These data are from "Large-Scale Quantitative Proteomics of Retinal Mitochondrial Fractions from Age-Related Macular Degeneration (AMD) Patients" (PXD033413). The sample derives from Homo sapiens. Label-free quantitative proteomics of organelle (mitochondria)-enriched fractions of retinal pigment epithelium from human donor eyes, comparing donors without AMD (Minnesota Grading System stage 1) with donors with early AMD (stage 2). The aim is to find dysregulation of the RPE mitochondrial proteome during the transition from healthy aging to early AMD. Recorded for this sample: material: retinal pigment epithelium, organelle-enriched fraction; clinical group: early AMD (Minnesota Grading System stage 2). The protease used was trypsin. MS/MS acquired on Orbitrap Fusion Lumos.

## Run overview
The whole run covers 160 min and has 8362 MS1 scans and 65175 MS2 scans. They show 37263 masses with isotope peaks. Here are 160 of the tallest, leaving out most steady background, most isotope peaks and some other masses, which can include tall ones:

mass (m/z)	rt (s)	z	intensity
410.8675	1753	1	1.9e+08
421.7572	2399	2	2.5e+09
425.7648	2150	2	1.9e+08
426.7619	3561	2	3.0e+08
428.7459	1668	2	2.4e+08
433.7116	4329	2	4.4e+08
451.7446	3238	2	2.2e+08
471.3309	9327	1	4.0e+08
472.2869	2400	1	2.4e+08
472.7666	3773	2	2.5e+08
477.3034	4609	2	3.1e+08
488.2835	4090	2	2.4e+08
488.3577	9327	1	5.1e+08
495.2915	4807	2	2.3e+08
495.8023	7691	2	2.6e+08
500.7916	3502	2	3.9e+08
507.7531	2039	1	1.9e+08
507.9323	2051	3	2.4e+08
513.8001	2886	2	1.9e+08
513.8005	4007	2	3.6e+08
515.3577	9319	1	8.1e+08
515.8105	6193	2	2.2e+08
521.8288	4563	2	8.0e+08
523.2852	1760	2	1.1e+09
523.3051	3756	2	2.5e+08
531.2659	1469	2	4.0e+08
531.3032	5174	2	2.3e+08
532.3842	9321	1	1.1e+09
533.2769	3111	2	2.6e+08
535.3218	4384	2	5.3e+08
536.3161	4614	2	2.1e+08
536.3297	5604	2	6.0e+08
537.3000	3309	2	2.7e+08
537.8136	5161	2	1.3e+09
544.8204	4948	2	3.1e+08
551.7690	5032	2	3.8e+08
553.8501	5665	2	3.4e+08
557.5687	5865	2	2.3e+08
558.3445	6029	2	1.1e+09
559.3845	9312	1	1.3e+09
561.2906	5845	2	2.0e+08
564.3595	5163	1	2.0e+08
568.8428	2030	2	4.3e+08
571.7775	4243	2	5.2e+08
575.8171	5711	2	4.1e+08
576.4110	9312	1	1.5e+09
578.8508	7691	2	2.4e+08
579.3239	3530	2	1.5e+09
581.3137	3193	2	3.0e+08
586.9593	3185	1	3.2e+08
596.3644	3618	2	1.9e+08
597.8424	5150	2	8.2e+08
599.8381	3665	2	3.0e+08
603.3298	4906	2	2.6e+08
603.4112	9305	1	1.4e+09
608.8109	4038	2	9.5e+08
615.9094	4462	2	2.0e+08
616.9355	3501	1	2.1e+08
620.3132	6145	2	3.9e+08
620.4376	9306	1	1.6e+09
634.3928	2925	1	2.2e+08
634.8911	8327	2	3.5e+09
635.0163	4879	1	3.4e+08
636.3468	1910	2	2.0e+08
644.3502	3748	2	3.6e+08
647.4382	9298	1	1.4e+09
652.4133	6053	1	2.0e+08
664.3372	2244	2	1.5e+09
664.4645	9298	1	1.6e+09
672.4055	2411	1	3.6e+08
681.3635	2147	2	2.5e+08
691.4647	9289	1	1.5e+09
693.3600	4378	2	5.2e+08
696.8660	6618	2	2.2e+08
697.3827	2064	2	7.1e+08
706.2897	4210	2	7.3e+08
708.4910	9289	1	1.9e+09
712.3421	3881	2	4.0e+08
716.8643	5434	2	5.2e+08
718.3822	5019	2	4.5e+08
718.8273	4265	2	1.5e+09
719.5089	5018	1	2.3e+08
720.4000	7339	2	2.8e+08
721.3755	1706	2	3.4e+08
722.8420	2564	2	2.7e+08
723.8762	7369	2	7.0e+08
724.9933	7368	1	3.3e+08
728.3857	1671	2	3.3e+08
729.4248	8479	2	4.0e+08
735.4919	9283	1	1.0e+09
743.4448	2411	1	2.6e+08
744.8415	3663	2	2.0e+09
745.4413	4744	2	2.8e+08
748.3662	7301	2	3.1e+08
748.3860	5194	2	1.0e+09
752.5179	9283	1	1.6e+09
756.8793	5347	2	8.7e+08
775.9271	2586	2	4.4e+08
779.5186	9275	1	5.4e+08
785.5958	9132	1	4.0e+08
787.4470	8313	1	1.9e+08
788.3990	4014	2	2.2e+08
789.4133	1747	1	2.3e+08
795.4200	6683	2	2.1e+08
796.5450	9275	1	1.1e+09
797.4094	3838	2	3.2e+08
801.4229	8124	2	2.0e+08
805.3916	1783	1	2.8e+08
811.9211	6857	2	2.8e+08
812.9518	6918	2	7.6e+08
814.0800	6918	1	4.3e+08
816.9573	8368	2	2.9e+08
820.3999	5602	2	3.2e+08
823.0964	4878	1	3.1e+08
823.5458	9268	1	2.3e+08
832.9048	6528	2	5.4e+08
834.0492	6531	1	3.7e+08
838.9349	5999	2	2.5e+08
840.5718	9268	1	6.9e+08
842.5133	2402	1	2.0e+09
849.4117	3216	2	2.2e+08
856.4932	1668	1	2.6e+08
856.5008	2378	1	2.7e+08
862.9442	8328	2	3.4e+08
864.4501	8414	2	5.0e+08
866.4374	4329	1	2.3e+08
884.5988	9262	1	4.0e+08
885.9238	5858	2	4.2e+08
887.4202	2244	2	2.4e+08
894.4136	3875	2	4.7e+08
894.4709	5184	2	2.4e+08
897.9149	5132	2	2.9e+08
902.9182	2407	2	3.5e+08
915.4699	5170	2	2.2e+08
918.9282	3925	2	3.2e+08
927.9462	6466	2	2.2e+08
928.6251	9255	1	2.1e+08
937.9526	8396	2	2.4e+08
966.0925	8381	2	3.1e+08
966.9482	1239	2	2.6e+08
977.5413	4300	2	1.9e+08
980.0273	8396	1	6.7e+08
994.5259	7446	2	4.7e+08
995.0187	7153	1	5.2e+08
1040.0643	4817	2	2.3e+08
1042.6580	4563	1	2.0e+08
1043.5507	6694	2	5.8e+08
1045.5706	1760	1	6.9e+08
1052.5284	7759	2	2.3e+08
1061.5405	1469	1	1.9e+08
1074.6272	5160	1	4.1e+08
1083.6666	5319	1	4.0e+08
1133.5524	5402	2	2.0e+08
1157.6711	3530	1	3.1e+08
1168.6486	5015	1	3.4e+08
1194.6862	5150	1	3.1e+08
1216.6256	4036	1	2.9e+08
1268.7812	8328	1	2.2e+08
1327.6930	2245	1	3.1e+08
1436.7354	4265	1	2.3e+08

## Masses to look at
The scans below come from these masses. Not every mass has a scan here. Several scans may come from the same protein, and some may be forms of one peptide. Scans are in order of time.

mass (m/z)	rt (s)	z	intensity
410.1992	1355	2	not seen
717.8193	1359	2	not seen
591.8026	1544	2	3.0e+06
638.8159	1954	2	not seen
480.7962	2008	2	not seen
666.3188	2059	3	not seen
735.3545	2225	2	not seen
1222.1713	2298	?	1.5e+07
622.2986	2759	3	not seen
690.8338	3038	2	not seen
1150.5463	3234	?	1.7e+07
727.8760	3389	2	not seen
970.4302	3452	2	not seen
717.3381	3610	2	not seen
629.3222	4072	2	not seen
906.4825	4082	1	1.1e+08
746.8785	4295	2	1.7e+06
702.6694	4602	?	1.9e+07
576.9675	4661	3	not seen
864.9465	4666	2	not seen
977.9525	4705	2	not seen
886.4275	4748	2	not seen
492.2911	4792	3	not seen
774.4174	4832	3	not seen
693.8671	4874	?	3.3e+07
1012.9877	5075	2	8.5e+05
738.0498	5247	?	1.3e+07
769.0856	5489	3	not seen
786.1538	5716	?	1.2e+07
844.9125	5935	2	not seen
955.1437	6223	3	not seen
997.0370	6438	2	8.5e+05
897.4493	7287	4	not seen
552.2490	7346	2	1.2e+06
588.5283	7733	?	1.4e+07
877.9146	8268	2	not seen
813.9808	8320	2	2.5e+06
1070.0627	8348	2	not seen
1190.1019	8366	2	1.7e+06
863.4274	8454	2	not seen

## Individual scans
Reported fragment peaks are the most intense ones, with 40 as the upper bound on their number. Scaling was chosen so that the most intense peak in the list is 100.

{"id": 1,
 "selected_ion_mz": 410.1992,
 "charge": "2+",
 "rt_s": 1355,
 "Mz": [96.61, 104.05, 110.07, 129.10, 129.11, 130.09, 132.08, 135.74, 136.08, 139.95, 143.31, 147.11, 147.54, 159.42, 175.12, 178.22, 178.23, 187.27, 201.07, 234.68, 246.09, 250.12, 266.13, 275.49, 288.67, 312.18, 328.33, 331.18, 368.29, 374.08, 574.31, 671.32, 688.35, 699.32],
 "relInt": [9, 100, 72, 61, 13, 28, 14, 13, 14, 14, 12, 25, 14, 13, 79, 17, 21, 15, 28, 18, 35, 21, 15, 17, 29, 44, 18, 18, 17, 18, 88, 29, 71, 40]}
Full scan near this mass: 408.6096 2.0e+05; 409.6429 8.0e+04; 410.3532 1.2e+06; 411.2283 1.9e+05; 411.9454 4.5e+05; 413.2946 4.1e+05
Peak annotations: no ion series assigned
Top hit: none found

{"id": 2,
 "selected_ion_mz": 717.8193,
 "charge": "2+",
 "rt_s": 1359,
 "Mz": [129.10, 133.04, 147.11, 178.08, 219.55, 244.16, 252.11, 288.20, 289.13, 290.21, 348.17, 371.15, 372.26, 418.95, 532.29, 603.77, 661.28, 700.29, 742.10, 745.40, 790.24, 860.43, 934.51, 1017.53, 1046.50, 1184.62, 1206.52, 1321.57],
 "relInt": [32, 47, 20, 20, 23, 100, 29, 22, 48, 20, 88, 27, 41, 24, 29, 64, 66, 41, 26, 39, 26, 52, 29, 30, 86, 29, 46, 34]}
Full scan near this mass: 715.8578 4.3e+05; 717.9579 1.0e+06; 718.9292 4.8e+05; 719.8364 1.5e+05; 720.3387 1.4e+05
Peak annotations: y(1)-H2O (129.10) | imm C(cam) (133.04) | y(1) (147.11) | y(2) (244.16) | int. C(+57.02)K (289.13) | y(3) (372.26) | y(4) (532.29) | y(10) 2+ (603.77) | y(11) 2+ (661.28) | y(6) (745.40) | y(7) (860.43) | y(9) (1046.50) | y(10) (1206.52) | y(11) (1321.57)
Top hit: LDC(+57.02)GEDNVC(+57.02)KPK
Chance of being right: 99%

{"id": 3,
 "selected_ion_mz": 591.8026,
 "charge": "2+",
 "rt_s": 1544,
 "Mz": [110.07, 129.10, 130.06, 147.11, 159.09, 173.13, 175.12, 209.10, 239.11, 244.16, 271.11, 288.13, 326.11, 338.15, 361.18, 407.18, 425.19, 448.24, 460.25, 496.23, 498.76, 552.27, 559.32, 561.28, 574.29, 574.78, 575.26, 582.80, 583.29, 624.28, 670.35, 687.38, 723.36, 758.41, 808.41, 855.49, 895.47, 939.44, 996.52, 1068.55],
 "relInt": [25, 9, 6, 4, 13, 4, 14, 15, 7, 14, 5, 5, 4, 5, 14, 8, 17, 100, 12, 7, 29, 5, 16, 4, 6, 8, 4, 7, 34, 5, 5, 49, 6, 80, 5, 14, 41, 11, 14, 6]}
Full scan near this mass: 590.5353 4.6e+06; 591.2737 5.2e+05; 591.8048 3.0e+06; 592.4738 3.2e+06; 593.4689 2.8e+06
Peak annotations: imm H (110.07) | imm W (159.09) | y(1) (175.12) | int. HA (209.10) | int. TH (239.11) | b(2) (288.13) | y(3) (361.18) | b(3)-H2O (407.18) | b(3) (425.19) | y(8) 2+ (448.24) | y(4) (460.25) | b(4) (496.23) | y(9) 2+ (498.76) | y(5) (559.32) | p-H2O 2+ (582.80) | p-NH3 2+ (583.29) | b(5) (624.28) | y(6)-NH3 (670.35) | y(6) (687.38) | b(6) (723.36) | y(7) (758.41) | y(8) (895.47) | y(9) (996.52)
Top hit: WTHAQVVGER
Chance of being right: 99%

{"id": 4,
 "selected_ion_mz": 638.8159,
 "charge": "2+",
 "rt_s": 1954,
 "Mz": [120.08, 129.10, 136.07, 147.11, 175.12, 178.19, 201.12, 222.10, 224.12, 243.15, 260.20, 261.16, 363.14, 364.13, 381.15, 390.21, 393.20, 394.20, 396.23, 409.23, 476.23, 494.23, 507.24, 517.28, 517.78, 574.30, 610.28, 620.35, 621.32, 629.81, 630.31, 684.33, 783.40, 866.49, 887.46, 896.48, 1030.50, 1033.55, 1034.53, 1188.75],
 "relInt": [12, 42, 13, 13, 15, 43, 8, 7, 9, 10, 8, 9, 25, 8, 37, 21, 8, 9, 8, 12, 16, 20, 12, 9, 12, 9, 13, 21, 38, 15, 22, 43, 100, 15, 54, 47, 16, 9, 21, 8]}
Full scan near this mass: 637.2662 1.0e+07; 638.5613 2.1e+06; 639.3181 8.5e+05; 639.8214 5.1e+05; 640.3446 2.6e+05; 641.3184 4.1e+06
Peak annotations: imm F (120.08) | y(1) (175.12) | b(3)-H2O (363.14) | b(3)-NH3 (364.13) | b(3) (381.15) | b(4)-H2O (476.23) | b(4) (494.23) | y(9) 2+ (517.28) | y(10) 2+ (574.30) | p-H2O 2+ (629.81) | p-NH3 2+ (630.31) | y(6) (684.33) | y(7) (783.40) | y(8) (896.48) | y(9) (1033.55)
Top hit: ENHLVSTFSSR
Chance of being right: 99%

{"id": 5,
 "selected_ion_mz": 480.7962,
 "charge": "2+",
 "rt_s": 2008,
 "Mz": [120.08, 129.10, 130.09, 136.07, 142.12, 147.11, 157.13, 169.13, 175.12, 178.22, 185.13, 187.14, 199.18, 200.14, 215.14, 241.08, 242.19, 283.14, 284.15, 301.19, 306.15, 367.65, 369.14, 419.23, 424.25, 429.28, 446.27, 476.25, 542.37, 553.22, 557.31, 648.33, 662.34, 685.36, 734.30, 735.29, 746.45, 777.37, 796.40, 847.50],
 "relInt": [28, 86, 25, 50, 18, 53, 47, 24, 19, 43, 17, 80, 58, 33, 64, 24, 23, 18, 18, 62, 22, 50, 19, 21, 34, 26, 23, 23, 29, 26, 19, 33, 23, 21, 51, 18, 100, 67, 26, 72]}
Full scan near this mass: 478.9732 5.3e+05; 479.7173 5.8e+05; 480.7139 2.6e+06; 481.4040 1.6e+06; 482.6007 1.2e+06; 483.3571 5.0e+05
Peak annotations: imm F (120.08) | y(1)-H2O (129.10) | y(1)-NH3 (130.09) | y(1) (147.11) | a(2) (187.14) | b(2) (215.14) | y(3) (301.19) | int. TGF (306.15) | b(4) (419.23) | y(8) 2+ (424.25) | y(4) (429.28) | int. GFLK (446.27) | y(5) (542.37) | y(7) (746.45) | y(8) (847.50)
Top hit: ITGFLKPGK
Chance of being right: 99%

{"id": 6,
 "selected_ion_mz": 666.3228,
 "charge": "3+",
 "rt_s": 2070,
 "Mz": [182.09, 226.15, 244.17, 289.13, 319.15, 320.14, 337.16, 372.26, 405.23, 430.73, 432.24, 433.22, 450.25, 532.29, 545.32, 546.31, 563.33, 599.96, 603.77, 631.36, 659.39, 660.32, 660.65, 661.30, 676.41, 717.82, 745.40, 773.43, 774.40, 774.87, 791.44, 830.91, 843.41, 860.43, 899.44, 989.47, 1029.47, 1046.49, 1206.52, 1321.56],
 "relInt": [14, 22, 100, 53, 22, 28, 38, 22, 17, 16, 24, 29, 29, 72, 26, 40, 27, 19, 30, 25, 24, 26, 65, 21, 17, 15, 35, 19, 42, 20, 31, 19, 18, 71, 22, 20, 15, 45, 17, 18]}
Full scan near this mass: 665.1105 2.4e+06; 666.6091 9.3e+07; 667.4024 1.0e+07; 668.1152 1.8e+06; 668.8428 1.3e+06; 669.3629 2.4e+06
Compared with scan 2, this peptide measures about 562.32 Da heavier. The peaks in common include scan 2's y(3), y(4), y(6), y(7), y(9), y(10), y(10) 2+ and y(11).
Peak annotations: b(2)-H2O (182.09) | y(2)-H2O (226.15) | y(2) (244.17) | int. C(+57.02)K (289.13) | b(3)-H2O (319.15) | b(3)-NH3 (320.14) | b(3) (337.16) | y(3) (372.26) | b(4)-H2O (432.24) | b(4)-NH3 (433.22) | b(4) (450.25) | y(4) (532.29) | b(5)-H2O (545.32) | b(5)-NH3 (546.31) | b(5) (563.33) | y(15) 3+ (599.96) | y(10) 2+ (603.77) | y(5) (631.36) | b(6)-NH3 (659.39) | p-H2O 3+ (660.32) | p-NH3 3+ (660.65) | b(6) (676.41) | y(12) 2+ (717.82) | y(6) (745.40) | b(7)-H2O (773.43) | b(7) (791.44) | y(14) 2+ (830.91) | y(7)-NH3 (843.41) | y(7) (860.43) | y(15) 2+ (899.44) | y(8) (989.47) | y(9)-NH3 (1029.47) | y(9) (1046.49) | y(10) (1206.52) | y(11) (1321.56)
Top hit: QAHILLDC(+57.02)GEDNVC(+57.02)KPK
Chance of being right: 99%

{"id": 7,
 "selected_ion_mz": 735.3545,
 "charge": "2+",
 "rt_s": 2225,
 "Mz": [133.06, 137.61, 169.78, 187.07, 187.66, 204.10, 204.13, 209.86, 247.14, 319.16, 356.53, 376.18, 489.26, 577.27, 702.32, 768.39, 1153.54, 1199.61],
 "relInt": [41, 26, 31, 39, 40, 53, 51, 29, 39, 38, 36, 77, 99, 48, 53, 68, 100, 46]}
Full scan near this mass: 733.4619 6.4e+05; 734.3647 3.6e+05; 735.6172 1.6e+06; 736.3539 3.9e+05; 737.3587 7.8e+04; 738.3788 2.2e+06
Peak annotations: y(1) (133.06) | y(2)-NH3 (187.07) | y(2) (204.10) | b(7)-NH3 2+ (376.18) | b(11) 2+ (577.27) | y(7) (702.32) | b(7) (768.39) | b(11) (1153.54)
Top hit: NEDKPIAPC(+57.02)GAIAN
Chance of being right: 90%

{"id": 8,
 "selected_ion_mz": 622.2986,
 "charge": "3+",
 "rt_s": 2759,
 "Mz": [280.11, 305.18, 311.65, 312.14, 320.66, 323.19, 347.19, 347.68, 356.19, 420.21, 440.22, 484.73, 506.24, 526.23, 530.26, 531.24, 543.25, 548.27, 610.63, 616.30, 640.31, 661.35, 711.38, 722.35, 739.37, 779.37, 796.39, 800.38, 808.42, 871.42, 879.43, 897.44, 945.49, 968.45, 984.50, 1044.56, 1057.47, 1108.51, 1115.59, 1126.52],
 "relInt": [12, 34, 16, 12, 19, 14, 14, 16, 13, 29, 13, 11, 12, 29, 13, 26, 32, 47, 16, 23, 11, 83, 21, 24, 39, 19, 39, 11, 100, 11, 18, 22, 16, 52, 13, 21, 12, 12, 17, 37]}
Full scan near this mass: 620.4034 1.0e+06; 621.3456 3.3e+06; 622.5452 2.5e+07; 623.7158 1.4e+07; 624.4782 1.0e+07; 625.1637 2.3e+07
Peak annotations: y(3) (305.18) | b(5)-H2O 2+ (311.65) | b(5)-NH3 2+ (312.14) | b(5) 2+ (320.66) | y(4) (420.21) | b(8)-H2O 2+ (440.22) | y(8) 2+ (484.73) | b(4)-NH3 (526.23) | y(5)-H2O (530.26) | y(5)-NH3 (531.24) | b(4) (543.25) | y(5) (548.27) | p-H2O 3+ (616.30) | b(5) (640.31) | y(6) (661.35) | a(6) (711.38) | b(6)-NH3 (722.35) | b(6) (739.37) | b(7)-NH3 (779.37) | b(7) (796.39) | y(7) (808.42) | b(8)-H2O (879.43) | b(8) (897.44) | y(8) (968.45) | b(9) (1057.47) | y(10)-H2O (1108.51) | y(10) (1126.52)
Top hit: QEREPVGTC(+57.02)FLQDGTK
Chance of being right: 99%
Further peaks fit a co-eluting peptide: KAVDEAADALLK (2+, m/z 622.35): b(8) (800.38) | y(9) (945.49) | b(10) (984.50) | y(10) (1044.56) | y(11) (1115.59)

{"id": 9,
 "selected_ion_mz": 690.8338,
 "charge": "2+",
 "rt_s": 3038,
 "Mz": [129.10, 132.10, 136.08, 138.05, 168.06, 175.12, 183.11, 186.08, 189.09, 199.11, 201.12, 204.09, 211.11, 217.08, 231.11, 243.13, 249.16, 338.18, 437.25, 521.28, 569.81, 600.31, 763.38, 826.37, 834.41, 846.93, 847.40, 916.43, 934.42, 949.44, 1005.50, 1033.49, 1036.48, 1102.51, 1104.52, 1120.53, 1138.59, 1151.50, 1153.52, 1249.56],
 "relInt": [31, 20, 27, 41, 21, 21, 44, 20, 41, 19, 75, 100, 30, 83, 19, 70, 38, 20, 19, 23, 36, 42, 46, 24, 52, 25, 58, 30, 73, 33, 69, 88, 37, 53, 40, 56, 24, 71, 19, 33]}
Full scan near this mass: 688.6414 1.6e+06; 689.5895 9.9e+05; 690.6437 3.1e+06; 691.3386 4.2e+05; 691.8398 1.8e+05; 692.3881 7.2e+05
Peak annotations: y(1) (132.10) | imm Y (136.08) | y(2)-H2O (243.13) | a(2) (249.16) | b(5)-NH3 (600.31) | b(7) (847.40) | b(8)-H2O (916.43) | b(8) (934.42) | a(9) (1005.50) | b(9) (1033.49) | b(10)-H2O (1102.51) | y(10) (1104.52) | b(10) (1120.53) | b(11) (1249.56)
Top hit: IYSRPDDSVSEL
Chance of being right: 99%

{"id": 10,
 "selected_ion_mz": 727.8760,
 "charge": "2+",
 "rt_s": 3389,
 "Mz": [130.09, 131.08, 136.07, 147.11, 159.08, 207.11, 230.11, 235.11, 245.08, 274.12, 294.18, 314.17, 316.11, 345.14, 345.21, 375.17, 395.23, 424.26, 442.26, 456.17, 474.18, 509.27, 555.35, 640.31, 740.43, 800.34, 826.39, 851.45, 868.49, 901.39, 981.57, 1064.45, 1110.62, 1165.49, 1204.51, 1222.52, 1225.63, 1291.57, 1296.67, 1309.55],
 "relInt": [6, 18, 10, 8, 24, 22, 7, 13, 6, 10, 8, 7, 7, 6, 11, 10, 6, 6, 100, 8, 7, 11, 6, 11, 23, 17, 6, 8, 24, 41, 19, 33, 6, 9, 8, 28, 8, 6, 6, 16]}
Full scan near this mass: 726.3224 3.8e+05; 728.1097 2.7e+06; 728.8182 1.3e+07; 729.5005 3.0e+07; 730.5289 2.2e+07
Peak annotations: y(1)-NH3 (130.09) | a(2) (131.08) | y(1) (147.11) | b(2) (159.08) | b(3) (230.11) | int. DE (245.08) | int. ADE (316.11) | b(4) (345.14) | y(3) (345.21) | y(4)-H2O (424.26) | y(4) (442.26) | b(5)-H2O (456.17) | b(5) (474.18) | y(5) (555.35) | y(7) (740.43) | y(8)-NH3 (851.45) | y(8) (868.49) | y(9) (981.57) | y(10) (1110.62) | y(11) (1225.63) | y(12) (1296.67)
Top hit: SAADELQANLPPTK
Chance of being right: 99%
Further peaks fit a co-eluting peptide: FSGTYTC(+57.02)MNTFK (2+, m/z 728.81): b(2) (235.11) | y(2) (294.18) | y(3) (395.23) | y(4) (509.27) | y(5) (640.31) | y(6) (800.34) | y(7) (901.39) | y(8) (1064.45) | y(10) (1222.52) | y(11) (1309.55)

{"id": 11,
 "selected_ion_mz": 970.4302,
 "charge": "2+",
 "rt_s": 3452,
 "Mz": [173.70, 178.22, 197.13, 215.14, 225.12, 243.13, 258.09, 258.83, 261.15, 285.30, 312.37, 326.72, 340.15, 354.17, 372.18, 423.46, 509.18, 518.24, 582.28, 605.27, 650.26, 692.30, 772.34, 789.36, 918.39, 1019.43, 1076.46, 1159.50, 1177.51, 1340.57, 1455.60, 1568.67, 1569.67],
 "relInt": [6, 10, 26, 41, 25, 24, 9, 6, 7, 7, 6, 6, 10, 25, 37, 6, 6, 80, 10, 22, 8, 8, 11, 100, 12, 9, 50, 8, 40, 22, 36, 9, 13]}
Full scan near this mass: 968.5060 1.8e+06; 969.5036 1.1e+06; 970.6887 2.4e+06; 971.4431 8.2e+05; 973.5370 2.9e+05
Peak annotations: a(2) (215.14) | b(2)-H2O (225.12) | b(2) (243.13) | int. PC(+57.02) (258.09) | y(2) (261.15) | b(3)-H2O (354.17) | b(3) (372.18) | y(4) (518.24) | b(5)-H2O (582.28) | y(5) (605.27) | y(6) (692.30) | y(7)-NH3 (772.34) | y(7) (789.36) | y(8) (918.39) | y(10) (1076.46) | y(11)-H2O (1159.50) | y(11) (1177.51) | y(12) (1340.57) | y(13) (1455.60) | y(14) (1568.67) | y(14) M+1 (1569.67)
Top hit: EIEIDYTGTEPSSPC(+57.02)NK
Chance of being right: 99%

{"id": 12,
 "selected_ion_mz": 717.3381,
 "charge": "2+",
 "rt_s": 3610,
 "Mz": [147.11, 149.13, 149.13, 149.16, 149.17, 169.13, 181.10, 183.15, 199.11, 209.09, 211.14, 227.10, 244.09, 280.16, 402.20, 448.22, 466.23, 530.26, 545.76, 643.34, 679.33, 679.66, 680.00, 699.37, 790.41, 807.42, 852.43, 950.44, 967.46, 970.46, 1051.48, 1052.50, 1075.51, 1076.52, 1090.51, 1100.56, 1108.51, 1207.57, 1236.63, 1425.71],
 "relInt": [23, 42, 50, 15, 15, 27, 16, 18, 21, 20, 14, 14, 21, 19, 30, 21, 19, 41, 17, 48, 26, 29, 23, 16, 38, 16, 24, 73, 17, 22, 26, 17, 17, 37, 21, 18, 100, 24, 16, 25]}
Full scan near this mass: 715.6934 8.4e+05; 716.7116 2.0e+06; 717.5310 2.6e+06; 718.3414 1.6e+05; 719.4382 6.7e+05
Peak annotations: y(1) (147.11) | a(2) (199.11) | b(2)-H2O (209.09) | b(2) (227.10) | y(4) (402.20) | b(5)-H2O (466.23) | y(5) (530.26) | y(10)-H2O 2+ (545.76) | y(6) (643.34) | y(7) (790.41) | y(8) (950.44) | y(9) (1051.48) | y(10) (1108.51) | y(11) (1207.57)
Top hit: EPVGTC(+57.02)FLQD(-18.01)GTK
Chance of being right: 60%
Other candidates: EPVGTC(+57.02)FLQDGT(-18.01)K (30%)
Same sequence; the site is what is uncertain.

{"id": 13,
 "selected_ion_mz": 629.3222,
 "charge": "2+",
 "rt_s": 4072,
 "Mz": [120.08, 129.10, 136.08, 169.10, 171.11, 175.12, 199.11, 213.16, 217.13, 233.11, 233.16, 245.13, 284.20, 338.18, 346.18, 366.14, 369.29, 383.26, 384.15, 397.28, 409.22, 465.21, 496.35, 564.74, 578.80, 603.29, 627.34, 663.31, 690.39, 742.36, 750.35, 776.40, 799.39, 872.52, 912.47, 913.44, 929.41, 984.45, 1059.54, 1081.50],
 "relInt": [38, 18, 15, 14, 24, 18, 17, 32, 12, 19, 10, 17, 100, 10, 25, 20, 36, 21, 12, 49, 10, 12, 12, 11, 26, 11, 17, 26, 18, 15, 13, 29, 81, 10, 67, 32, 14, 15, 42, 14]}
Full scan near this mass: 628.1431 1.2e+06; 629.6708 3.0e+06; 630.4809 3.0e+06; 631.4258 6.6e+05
Peak annotations: imm F (120.08) | a(2) (171.11) | y(1) (175.12) | b(2) (199.11) | b(3) (346.18) | y(10) 2+ (578.80) | y(5) (627.34) | y(6) (742.36) | y(7) (799.39) | y(8) (912.47) | y(9) (1059.54)
Top hit: TPFLGDMAHIR
Chance of being right: 99%

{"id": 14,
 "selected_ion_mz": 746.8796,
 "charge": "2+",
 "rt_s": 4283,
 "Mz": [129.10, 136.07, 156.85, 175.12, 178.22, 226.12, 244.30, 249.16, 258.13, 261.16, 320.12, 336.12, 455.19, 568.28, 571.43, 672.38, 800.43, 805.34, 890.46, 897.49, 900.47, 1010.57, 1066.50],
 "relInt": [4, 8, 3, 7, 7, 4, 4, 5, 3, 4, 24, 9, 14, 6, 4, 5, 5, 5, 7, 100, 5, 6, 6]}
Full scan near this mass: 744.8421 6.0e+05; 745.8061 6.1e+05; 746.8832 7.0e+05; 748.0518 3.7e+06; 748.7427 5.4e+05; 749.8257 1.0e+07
Peak annotations: imm Y (136.07) | y(1) (175.12) | int. PQ (226.12) | b(3) (320.12) | int. GDY (336.12) | y(6) (672.38) | y(7) (800.43) | y(8) (897.49) | y(9) (1010.57)
Top hit: FGDYLPQNIQAAR
Chance of being right: 99%

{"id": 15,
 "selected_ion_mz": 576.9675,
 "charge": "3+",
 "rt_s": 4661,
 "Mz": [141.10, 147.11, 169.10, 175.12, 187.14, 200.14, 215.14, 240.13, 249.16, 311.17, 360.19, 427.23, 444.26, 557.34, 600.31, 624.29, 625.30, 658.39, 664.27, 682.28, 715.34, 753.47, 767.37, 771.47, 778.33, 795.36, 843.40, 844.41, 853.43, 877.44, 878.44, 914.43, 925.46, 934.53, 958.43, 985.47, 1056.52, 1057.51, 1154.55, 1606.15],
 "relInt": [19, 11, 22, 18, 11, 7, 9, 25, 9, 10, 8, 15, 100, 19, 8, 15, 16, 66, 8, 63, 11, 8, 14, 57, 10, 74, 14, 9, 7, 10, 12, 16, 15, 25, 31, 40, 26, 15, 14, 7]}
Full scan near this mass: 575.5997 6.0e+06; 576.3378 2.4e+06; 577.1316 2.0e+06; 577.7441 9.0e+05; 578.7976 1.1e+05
Peak annotations: y(1) (175.12) | int. LT-CO (187.14) | int. LT (215.14) | y(4)-NH3 (427.23) | y(4) (444.26) | y(5) (557.34) | y(6) (658.39) | b(6)-H2O (664.27) | b(6) (682.28) | a(7) (767.37) | y(7) (771.47) | b(7)-NH3 (778.33) | b(7) (795.36) | y(8) (934.53) | b(8) (958.43) | b(10)-H2O (1154.55)
Top hit: HVDDTNLYLTIPTAR
Chance of being right: 99%

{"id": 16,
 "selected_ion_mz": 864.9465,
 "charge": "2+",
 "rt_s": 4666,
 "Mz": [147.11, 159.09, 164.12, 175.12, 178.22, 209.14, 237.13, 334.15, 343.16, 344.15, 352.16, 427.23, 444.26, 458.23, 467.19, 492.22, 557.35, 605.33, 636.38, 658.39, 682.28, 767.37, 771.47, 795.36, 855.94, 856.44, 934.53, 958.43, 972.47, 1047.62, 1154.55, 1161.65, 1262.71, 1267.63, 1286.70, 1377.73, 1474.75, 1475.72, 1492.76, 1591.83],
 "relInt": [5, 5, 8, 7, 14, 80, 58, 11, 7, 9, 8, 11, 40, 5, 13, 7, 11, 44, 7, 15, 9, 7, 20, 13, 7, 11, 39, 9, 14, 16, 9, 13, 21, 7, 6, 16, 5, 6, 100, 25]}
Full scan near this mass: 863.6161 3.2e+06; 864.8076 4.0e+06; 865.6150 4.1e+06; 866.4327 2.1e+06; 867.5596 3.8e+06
Same neutral mass as scan 15, in a different charge state and at about the same time. Recurring here: that scan's b(6), b(7), b(8), y(1), y(4), y(6), y(7) and y(8).
Peak annotations: y(1) (175.12) | a(2) (209.14) | b(2) (237.13) | b(3)-H2O (334.15) | b(3) (352.16) | y(4)-NH3 (427.23) | y(4) (444.26) | b(4) (467.19) | y(6) (658.39) | b(6) (682.28) | a(7) (767.37) | y(7) (771.47) | b(7) (795.36) | p-H2O 2+ (855.94) | p-NH3 2+ (856.44) | y(8) (934.53) | b(8) (958.43) | y(9) (1047.62) | b(10)-H2O (1154.55) | y(10) (1161.65) | y(11) (1262.71) | b(11)-H2O (1267.63) | y(12) (1377.73) | y(13)-H2O (1474.75) | y(13)-NH3 (1475.72) | y(13) (1492.76) | y(14) (1591.83)
Top hit: HVDDTNLYLTIPTAR
Chance of being right: 99%

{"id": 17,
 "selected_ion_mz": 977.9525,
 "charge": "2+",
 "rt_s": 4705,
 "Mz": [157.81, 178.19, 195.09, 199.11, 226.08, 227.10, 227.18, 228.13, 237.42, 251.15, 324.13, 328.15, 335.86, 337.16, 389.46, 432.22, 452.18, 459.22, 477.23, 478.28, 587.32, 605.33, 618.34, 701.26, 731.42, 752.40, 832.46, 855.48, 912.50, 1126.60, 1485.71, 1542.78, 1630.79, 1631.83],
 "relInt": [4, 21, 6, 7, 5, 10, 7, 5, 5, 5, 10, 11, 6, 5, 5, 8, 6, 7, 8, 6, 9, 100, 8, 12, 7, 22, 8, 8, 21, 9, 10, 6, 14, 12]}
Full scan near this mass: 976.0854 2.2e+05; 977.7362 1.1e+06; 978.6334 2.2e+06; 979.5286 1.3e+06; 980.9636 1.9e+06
Peak annotations: b(2)-H2O (226.08) | y(3) (432.22) | b(4)-H2O (452.18) | y(7) (855.48) | y(8) (912.50) | y(10) (1126.60) | y(13) (1485.71)
Top hit: ENPETEEDVGPVVQHIY
Chance of being right: 90%

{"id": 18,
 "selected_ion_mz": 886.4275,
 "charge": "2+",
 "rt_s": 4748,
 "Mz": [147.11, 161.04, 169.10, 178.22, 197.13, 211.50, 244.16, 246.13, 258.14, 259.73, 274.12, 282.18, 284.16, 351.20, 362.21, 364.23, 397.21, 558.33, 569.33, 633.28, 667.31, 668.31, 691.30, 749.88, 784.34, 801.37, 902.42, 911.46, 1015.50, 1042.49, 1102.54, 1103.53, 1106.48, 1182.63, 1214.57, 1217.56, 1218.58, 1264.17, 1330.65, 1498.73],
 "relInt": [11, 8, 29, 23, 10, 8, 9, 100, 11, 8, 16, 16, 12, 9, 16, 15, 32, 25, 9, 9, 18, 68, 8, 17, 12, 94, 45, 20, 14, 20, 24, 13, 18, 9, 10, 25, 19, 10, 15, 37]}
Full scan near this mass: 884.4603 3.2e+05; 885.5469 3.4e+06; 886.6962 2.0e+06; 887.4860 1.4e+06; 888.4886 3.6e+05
Peak annotations: y(1) (147.11) | int. PA (169.10) | a(2) (246.13) | y(2)-NH3 (258.14) | b(2) (274.12) | int. IPA (282.18) | int. PALD (397.21) | y(5) (633.28) | y(14) 2+ (749.88) | y(7)-NH3 (784.34) | y(7) (801.37) | y(8) (902.42) | y(9) (1015.50) | y(10) (1102.54) | y(11) (1217.56) | y(12) (1330.65) | y(14) (1498.73)
Top hit: C(+57.02)IPALDSLTPANEDQK
Chance of being right: 99%

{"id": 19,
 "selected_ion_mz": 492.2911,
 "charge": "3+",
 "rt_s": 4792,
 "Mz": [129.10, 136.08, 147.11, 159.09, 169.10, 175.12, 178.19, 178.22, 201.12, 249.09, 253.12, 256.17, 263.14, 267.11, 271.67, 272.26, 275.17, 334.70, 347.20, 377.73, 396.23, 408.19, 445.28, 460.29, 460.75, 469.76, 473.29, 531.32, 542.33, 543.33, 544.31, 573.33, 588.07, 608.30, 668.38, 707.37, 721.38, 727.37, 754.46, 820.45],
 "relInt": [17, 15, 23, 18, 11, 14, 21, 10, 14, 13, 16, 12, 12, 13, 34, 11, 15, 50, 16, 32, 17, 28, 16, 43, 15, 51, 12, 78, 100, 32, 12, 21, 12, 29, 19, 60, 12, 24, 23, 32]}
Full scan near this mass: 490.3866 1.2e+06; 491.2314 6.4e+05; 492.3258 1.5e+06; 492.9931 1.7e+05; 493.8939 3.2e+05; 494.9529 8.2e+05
Peak annotations: y(1)-H2O (129.10) | y(1) (147.11) | y(5) 2+ (271.67) | y(2) (275.17) | int. PGLQ (396.23) | y(4) (445.28) | y(5) (542.33) | b(10) 2+ (544.31) | b(5) (608.30) | b(6) (707.37) | b(7) (820.45)
Top hit: IEVHEVLLPGLQK
Chance of being right: 99%

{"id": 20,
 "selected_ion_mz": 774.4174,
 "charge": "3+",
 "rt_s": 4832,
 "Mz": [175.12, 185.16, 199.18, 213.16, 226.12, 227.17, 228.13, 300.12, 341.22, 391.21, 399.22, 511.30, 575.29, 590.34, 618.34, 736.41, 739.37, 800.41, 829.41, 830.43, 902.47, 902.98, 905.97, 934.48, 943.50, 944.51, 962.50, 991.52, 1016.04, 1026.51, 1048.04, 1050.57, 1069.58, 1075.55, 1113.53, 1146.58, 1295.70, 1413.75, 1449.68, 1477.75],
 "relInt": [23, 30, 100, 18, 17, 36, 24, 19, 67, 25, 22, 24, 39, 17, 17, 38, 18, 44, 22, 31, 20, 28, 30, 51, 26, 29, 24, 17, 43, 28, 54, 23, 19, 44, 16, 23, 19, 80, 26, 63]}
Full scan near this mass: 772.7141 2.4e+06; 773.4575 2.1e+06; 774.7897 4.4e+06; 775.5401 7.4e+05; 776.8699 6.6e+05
Peak annotations: y(1) (175.12) | a(2) (199.18) | int. PQ (226.12) | b(2) (227.17) | int. IN (228.13) | b(3) (341.22) | int. GPVH (391.21) | y(5)-CH4SO (511.30) | y(5) (575.29) | y(7)-CH4SO (736.41) | y(14) 2+ (739.37) | y(7) (800.41) | y(18)-CH4SO 2+ (902.47) | y(18)-CH4SO 2+ M+1 (902.98) | y(17) 2+ (905.97) | y(18) 2+ (934.48) | y(9)-CH4SO (962.50) | y(20)-CH4SO 2+ (1016.04) | y(9) (1026.51) | y(20) 2+ (1048.04) | y(10) (1113.53) | y(14)-CH4SO (1413.75) | y(14) (1477.75)
Top hit: IINLGPVHPGPLSPEPQPM(+15.99)GVR
Chance of being right: 90%

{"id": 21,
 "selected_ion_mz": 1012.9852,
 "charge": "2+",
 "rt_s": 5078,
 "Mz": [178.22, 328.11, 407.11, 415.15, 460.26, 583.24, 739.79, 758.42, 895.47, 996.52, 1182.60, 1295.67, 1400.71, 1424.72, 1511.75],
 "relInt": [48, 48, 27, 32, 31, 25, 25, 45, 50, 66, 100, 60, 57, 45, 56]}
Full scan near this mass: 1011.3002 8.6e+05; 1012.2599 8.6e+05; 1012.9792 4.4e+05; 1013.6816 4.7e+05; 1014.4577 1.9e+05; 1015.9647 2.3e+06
Relative to scan 3, this peptide measures about 842.37 Da heavier. Shared peaks include scan 3's y(4), y(7), y(8) and y(9).
Peak annotations: b(3) (328.11) | b(4) (415.15) | y(4) (460.26) | b(6)-H2O (583.24) | y(7) (758.42) | y(8) (895.47) | y(9) (996.52) | y(10) (1182.60) | y(11) (1295.67) | y(12) (1424.72) | y(13) (1511.75)
Top hit: PDDSVSELWTHAQVVGER
Chance of being right: 99%

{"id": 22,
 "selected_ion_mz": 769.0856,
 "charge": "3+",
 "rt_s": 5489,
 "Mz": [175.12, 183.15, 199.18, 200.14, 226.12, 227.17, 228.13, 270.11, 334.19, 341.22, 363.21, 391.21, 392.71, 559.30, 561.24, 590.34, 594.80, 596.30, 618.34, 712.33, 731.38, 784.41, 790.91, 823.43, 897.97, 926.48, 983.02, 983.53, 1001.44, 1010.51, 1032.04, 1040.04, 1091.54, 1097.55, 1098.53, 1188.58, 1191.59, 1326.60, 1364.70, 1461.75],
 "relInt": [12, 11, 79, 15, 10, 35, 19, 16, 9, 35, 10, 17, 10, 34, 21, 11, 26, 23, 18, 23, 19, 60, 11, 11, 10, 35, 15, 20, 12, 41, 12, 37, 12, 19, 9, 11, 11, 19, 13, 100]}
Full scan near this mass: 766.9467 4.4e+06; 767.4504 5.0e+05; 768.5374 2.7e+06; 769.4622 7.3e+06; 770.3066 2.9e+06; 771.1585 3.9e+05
Against scan 20, this peptide measures about 16.00 Da lighter. Shared peaks include scan 20's b(2), b(3) and y(1). Shifted by that mass: scan 20's y(5) to 559.30, y(7) to 784.41, y(9) to 1010.51, y(10) to 1097.55, y(14) to 1461.75.
Peak annotations: y(1) (175.12) | a(2) (199.18) | int. IN-CO (200.14) | int. PQ (226.12) | b(2) (227.17) | int. IN (228.13) | int. PVH (334.19) | b(3) (341.22) | int. GPVH (391.21) | y(7) 2+ (392.71) | y(5) (559.30) | y(14) 2+ (731.38) | y(7) (784.41) | y(15)-H2O 2+ (790.91) | y(17) 2+ (897.97) | y(18) 2+ (926.48) | y(19) 2+ (983.02) | y(19) 2+ M+1 (983.53) | y(9) (1010.51) | y(20) 2+ (1040.04) | y(10) (1097.55) | y(13) (1364.70) | y(14) (1461.75)
Top hit: IINLGPVHPGPLSPEPQPMGVR
Chance of being right: 99%

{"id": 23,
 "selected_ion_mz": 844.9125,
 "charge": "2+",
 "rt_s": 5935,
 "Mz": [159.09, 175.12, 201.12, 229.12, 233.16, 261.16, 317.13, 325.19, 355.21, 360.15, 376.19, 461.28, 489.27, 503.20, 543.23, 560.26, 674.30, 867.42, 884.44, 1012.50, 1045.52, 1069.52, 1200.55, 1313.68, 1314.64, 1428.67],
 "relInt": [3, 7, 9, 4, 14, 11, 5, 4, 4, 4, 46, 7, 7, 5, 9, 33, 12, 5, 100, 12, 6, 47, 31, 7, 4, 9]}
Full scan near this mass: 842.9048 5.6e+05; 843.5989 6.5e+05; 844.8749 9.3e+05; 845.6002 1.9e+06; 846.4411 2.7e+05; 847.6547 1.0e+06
Peak annotations: y(1) (175.12) | int. LD-CO (201.12) | int. LD (229.12) | a(2) (233.16) | b(2) (261.16) | int. MGQ (317.13) | int. PIN (325.19) | b(3) (376.19) | a(4) (461.28) | b(4) (489.27) | y(4)-NH3 (543.23) | y(4) (560.26) | y(5) (674.30) | y(7)-NH3 (867.42) | y(7) (884.44) | y(8) (1012.50) | y(9) (1069.52) | y(10) (1200.55) | y(12) (1428.67)
Top hit: FLDIMGQPINPQC(+57.02)R
Chance of being right: 99%

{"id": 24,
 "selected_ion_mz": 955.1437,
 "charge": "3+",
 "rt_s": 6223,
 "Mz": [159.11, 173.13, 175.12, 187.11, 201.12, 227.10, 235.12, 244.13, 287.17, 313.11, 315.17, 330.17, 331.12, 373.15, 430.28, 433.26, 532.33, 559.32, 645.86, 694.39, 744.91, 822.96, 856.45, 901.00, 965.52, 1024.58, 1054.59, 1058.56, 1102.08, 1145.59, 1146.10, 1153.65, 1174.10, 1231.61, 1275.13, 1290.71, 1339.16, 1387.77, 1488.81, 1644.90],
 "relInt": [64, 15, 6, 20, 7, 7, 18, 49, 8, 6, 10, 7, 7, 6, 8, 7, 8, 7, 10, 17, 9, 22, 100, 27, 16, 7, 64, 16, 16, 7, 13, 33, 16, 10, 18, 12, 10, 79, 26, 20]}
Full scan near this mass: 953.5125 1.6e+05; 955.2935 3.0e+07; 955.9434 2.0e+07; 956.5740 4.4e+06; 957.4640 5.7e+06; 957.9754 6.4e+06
Peak annotations: a(2) (159.11) | int. VT-CO (173.13) | y(1) (175.12) | b(2) (187.11) | int. VT (201.12) | int. PH (235.12) | b(3) (244.13) | a(4) (287.17) | b(4) (315.17) | int. GASD (331.12) | int. WEG (373.15) | y(4) (430.28) | int. PHVV (433.26) | int. PHVVV (532.33) | y(5) (559.32) | y(12) 2+ (645.86) | y(13) 2+ (694.39) | y(14) 2+ (744.91) | y(16) 2+ (822.96) | y(8) (856.45) | y(18) 2+ (901.00) | y(19) 2+ (965.52) | y(10) (1054.59) | y(20) 2+ (1058.56) | y(21) 2+ (1102.08) | y(22) 2+ (1145.59) | y(22) 2+ M+1 (1146.10) | y(11) (1153.65) | y(23) 2+ (1174.10) | y(24) 2+ (1231.61) | y(25) 2+ (1275.13) | y(12) (1290.71) | y(27) 2+ (1339.16) | y(13) (1387.77) | y(14) (1488.81) | y(16) (1644.90)
Top hit: SVGASDGSSWEGVGVTPHVVVPAEEALAR
Chance of being right: 99%

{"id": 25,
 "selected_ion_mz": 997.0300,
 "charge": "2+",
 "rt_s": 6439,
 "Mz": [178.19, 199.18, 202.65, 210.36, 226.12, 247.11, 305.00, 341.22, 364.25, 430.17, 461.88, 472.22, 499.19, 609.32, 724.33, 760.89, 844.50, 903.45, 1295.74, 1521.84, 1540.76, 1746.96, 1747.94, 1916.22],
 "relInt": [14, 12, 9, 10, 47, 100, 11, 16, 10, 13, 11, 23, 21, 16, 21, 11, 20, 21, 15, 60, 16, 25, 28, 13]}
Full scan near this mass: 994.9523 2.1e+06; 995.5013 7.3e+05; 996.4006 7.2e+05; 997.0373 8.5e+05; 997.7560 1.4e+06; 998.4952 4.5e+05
Compared with scan 22, this peptide measures about 312.19 Da lighter. Recurring here: scan 22's b(3). Moved by the same mass: scan 22's y(5) to 247.11 (y(2) here), y(7) to 472.22 (y(4) here).
Peak annotations: a(2) (199.18) | int. PQ (226.12) | y(2) (247.11) | b(3) (341.22) | y(4) (472.22) | b(8) (844.50) | b(13) (1295.74) | b(15) (1521.84) | b(17) (1746.96)
Top hit: IINLGPVHPGPLSPEPQPM
Chance of being right: 90%

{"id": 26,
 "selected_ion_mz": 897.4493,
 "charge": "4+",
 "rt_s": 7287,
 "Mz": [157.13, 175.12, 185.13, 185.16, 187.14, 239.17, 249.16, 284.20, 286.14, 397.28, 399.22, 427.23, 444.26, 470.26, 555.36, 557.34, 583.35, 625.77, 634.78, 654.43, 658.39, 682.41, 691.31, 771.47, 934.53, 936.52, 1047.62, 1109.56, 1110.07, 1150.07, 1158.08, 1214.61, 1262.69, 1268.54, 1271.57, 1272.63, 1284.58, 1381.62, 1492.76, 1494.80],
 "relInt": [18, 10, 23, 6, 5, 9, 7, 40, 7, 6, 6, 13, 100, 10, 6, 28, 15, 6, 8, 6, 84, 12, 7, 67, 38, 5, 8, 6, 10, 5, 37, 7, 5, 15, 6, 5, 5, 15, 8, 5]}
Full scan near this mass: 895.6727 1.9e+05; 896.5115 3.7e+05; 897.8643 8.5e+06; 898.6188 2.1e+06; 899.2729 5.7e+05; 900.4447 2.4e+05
Relative to scan 15, the neutral mass is about 1857.89 Da heavier. The peaks in common include that scan's y(1), y(4), y(5), y(6), y(7) and y(8).
Peak annotations: a(2) (157.13) | y(1) (175.12) | b(2) (185.13) | b(3) (284.20) | int. GEV (286.14) | b(4) (397.28) | int. VIGE (399.22) | y(4)-NH3 (427.23) | y(4) (444.26) | y(5) (557.34) | b(6) (583.35) | y(6) (658.39) | b(7) (682.41) | y(7) (771.47) | y(8) (934.53) | y(9) (1047.62) | y(19) 2+ (1109.56) | y(20) 2+ (1158.08) | b(13) (1272.63) | y(13) (1492.76)
Top hit: ALVIGEVTSGGC(+57.02)QPPQTYHVDDTNLYLTIPTAR
Chance of being right: 99%

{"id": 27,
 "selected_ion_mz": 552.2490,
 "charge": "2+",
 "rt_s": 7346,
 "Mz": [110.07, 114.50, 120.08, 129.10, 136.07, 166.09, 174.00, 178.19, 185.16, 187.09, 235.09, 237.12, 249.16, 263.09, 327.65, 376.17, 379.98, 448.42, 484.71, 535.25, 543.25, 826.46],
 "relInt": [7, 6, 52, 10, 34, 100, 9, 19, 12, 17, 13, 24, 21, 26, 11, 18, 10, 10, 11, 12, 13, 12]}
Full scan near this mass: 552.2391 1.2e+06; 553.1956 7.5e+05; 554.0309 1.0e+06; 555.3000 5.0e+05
Peak annotations: imm F (120.08) | y(1) (166.09) | a(2) (235.09) | y(2) (237.12) | b(2) (263.09) | b(3) (376.17) | p-H2O 2+ (543.25)
Top hit: MMLMSTATAF
Chance of being right: 70%

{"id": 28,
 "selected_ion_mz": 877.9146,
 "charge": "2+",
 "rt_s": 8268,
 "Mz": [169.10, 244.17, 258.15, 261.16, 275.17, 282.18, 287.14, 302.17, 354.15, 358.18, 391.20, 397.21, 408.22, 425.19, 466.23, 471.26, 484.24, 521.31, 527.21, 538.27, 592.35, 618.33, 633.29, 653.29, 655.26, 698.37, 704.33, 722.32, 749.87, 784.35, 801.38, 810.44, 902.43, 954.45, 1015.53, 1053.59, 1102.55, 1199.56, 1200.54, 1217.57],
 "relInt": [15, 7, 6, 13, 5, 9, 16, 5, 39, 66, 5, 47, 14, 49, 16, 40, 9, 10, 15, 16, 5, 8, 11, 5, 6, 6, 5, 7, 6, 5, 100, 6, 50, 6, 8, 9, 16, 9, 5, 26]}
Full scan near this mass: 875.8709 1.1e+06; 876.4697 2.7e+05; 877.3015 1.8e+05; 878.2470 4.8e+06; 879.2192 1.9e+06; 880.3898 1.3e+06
Against scan 18, this peptide measures about 17.03 Da lighter. Shared peaks include that scan's y(5), y(7), y(8), y(10), y(11) and y(14) 2+.
Peak annotations: int. PA (169.10) | y(2)-NH3 (258.15) | y(2) (275.17) | int. IPA (282.18) | int. SLT (302.17) | b(3) (354.15) | int. PALD (397.21) | b(4) (425.19) | int. PALDS (484.24) | int. PANED (527.21) | b(5) (538.27) | y(5) (633.29) | b(6) (653.29) | y(6) (704.33) | b(7)-H2O (722.32) | y(14) 2+ (749.87) | y(7)-NH3 (784.35) | y(7) (801.38) | y(8) (902.43) | b(9) (954.45) | y(10) (1102.55) | y(11)-H2O (1199.56) | y(11)-NH3 (1200.54) | y(11) (1217.57)
Top hit: C(+39.99)IPALDSLTPANEDQK
Chance of being right: 75%

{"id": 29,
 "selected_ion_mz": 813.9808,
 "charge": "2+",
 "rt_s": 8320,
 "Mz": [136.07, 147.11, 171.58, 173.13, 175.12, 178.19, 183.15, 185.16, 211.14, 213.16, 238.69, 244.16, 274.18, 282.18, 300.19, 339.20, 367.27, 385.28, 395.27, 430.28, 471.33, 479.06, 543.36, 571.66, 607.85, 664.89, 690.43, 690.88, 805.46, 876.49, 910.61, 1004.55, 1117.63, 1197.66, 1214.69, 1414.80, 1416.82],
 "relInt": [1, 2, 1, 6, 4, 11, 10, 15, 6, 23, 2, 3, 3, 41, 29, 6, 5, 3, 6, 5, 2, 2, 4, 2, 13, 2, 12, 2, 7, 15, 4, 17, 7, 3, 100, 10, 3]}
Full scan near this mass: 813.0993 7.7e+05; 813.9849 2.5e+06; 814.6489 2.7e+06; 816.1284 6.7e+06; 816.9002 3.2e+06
Peak annotations: y(1) (175.12) | int. IP-CO (183.15) | a(2) (185.16) | int. IP (211.14) | b(2) (213.16) | y(2) (274.18) | b(3)-H2O (282.18) | b(3) (300.19) | int. PLQ (339.20) | b(4)-H2O (395.27) | y(4) (430.28) | y(5) (543.36) | y(11) 2+ (607.85) | y(6) (690.43) | y(7) (805.46) | y(8) (876.49) | y(9) (1004.55) | y(10) (1117.63) | y(11)-NH3 (1197.66) | y(11) (1214.69) | y(13) (1414.80)
Top hit: IVSIPLQADFIGVVR
Chance of being right: 99%

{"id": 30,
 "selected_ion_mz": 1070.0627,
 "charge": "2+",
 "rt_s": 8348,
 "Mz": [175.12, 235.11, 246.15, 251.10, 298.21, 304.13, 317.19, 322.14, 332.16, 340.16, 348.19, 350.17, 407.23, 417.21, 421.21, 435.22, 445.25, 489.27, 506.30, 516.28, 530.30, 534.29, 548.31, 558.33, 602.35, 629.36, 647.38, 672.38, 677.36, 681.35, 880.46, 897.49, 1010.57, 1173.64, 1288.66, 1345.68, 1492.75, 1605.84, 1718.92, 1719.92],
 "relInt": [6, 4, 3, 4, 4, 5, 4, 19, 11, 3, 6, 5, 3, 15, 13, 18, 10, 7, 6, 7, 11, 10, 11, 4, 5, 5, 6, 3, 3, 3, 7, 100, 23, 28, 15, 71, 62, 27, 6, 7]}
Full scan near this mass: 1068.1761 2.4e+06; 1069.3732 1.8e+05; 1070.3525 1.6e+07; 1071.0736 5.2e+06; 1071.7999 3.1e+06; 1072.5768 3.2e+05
Relative to scan 14, the neutral mass is about 646.37 Da heavier. The peaks in common include that scan's y(1), y(6), y(8) and y(9).
Peak annotations: y(1) (175.12) | int. YA (235.11) | y(2) (246.15) | int. SY (251.10) | int. ALL (298.21) | int. SYA-H2O (304.13) | y(3) (317.19) | int. SYA (322.14) | b(3)-H2O (332.16) | int. PQN (340.16) | int. YAL (348.19) | b(3) (350.17) | b(4) (421.21) | int. SYAL (435.22) | y(4) (445.25) | a(5) (506.30) | b(5)-H2O (516.28) | b(5) (534.29) | y(5) (558.33) | b(6)-H2O (629.36) | b(6) (647.38) | y(6) (672.38) | y(8)-NH3 (880.46) | y(8) (897.49) | y(9) (1010.57) | y(10) (1173.64) | y(11) (1288.66) | y(12) (1345.68) | y(13) (1492.75) | y(14) (1605.84) | y(15) (1718.92) | y(15) M+1 (1719.92)
Top hit: VSYALLFGDYLPQNIQAAR
Chance of being right: 99%

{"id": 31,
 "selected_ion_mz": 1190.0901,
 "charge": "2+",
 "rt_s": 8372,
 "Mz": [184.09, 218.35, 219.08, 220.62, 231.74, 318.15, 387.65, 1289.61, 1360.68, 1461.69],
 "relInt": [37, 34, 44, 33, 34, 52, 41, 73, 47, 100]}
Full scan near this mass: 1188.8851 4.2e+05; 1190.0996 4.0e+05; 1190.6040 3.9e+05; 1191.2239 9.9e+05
Peak annotations: b(2) (219.08) | b(3) (318.15) | y(11) (1289.61) | y(13) (1461.69)
Top hit: SMVILTSSVTAGTAEEFTYIMK
Chance of being right: 60%

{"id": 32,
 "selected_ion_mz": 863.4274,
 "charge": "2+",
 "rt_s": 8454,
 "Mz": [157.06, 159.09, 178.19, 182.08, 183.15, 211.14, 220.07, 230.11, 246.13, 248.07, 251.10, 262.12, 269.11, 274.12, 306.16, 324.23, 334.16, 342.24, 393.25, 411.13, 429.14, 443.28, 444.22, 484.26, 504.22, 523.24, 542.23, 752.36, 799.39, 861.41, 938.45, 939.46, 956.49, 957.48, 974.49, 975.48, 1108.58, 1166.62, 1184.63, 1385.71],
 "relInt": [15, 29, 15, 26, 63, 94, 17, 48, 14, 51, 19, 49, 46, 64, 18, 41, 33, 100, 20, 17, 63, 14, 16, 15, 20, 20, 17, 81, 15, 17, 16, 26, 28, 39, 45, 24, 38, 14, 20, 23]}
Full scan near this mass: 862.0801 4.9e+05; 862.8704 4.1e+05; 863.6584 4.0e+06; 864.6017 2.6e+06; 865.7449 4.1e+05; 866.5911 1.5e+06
Peak annotations: y(1) (182.08) | y(2)-H2O (251.10) | b(2) (262.12) | y(2) (269.11) | int. IPI (324.23) | y(3)-H2O (411.13) | y(3) (429.14) | int. PILC(+57.02) (484.26) | y(4) (542.23) | y(6) (752.36) | b(9) (861.41) | b(10)-H2O (956.49) | b(10)-NH3 (957.48) | b(10) (974.49) | b(12)-H2O (1166.62) | b(12) (1184.63)
Top hit: FNIGGPTSSIPILC(+57.02)SY
Chance of being right: 90%

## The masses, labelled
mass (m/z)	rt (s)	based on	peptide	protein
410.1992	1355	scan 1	unknown	-
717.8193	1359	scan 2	LDC(+57.02)GEDNVC(+57.02)KPK	ITGAV
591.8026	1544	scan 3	WTHAQVVGER	RBP3
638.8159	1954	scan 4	ENHLVSTFSSR	PNPLA4
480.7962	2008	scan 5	ITGFLKPGK	LBP
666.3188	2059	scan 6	QAHILLDC(+57.02)GEDNVC(+57.02)KPK	ITGAV
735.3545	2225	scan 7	NEDKPIAPC(+57.02)GAIAN	TMEM30A
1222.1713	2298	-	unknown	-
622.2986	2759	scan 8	QEREPVGTC(+57.02)FLQDGTK	ITGAV
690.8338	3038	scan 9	IYSRPDDSVSEL	RBP3
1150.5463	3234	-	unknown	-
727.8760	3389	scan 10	SAADELQANLPPTK	PECR
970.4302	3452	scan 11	EIEIDYTGTEPSSPC(+57.02)NK	TMEM30A
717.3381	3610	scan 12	EPVGTC(+57.02)FLQD(-18.01)GTK (site uncertain)	ITGAV
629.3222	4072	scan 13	TPFLGDMAHIR	NT5DC2
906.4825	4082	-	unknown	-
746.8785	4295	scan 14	FGDYLPQNIQAAR	SEL1L
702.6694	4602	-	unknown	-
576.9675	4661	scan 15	HVDDTNLYLTIPTAR	RBP3
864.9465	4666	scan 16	HVDDTNLYLTIPTAR	RBP3
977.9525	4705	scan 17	ENPETEEDVGPVVQHIY	ITGAV
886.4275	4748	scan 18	C(+57.02)IPALDSLTPANEDQK	HSPD1
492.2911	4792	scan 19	IEVHEVLLPGLQK	FH
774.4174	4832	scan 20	IINLGPVHPGPLSPEPQPM(+15.99)GVR	PIP4P1
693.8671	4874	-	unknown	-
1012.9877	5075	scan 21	PDDSVSELWTHAQVVGER	RBP3
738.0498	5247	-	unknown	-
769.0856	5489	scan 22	IINLGPVHPGPLSPEPQPMGVR	PIP4P1
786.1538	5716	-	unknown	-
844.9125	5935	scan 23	FLDIMGQPINPQC(+57.02)R	ATP6V1B2
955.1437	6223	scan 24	SVGASDGSSWEGVGVTPHVVVPAEEALAR	RBP3
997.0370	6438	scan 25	IINLGPVHPGPLSPEPQPM	PIP4P1
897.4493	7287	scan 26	ALVIGEVTSGGC(+57.02)QPPQTYHVDDTNLYLTIPTAR	RBP3
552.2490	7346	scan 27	MMLMSTATAF (uncertain)	MGST1, if the peptide is right
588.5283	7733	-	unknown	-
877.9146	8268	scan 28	C(+39.99)IPALDSLTPANEDQK (uncertain)	HSPD1, if the peptide is right
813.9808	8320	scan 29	IVSIPLQADFIGVVR	ITGAV
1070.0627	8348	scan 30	VSYALLFGDYLPQNIQAAR	SEL1L
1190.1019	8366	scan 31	SMVILTSSVTAGTAEEFTYIMK (uncertain)	RBP3, if the peptide is right
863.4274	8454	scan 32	FNIGGPTSSIPILC(+57.02)SY	RBP3

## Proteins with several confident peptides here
- Scans 2, 6, 8, 12, 17 and 29: 6 peptides of Integrin alpha-V (ITGAV, P06756). These scans cover residues 150-165, 619-635, 674-688 and 794-810 of its 1048 residues.
- Scans 3, 9, 15, 16, 21, 24, 26 and 32: 7 peptides of Retinol-binding protein 3 (RBP3, P10745). These scans cover residues 1083-1098, 1111-1132 and 1164-1225 of its 1247 residues. Scan 31 may belong here too.
- Scans 7 and 11: 2 peptides of Cell cycle control protein 50A (TMEM30A, Q9NV96). These scans cover residues 77-93 and 163-176 of its 361 residues.
- Scans 14 and 30: 2 peptides of Protein sel-1 homolog 1 (SEL1L, Q9UBV2). These scans cover residues 225-243 of its 794 residues.
- Scans 20, 22 and 25: 2 peptides of Type 1 phosphatidylinositol 4,5-bisphosphate 4-phosphatase (PIP4P1, Q86T03). These scans cover residues 150-171 of its 277 residues.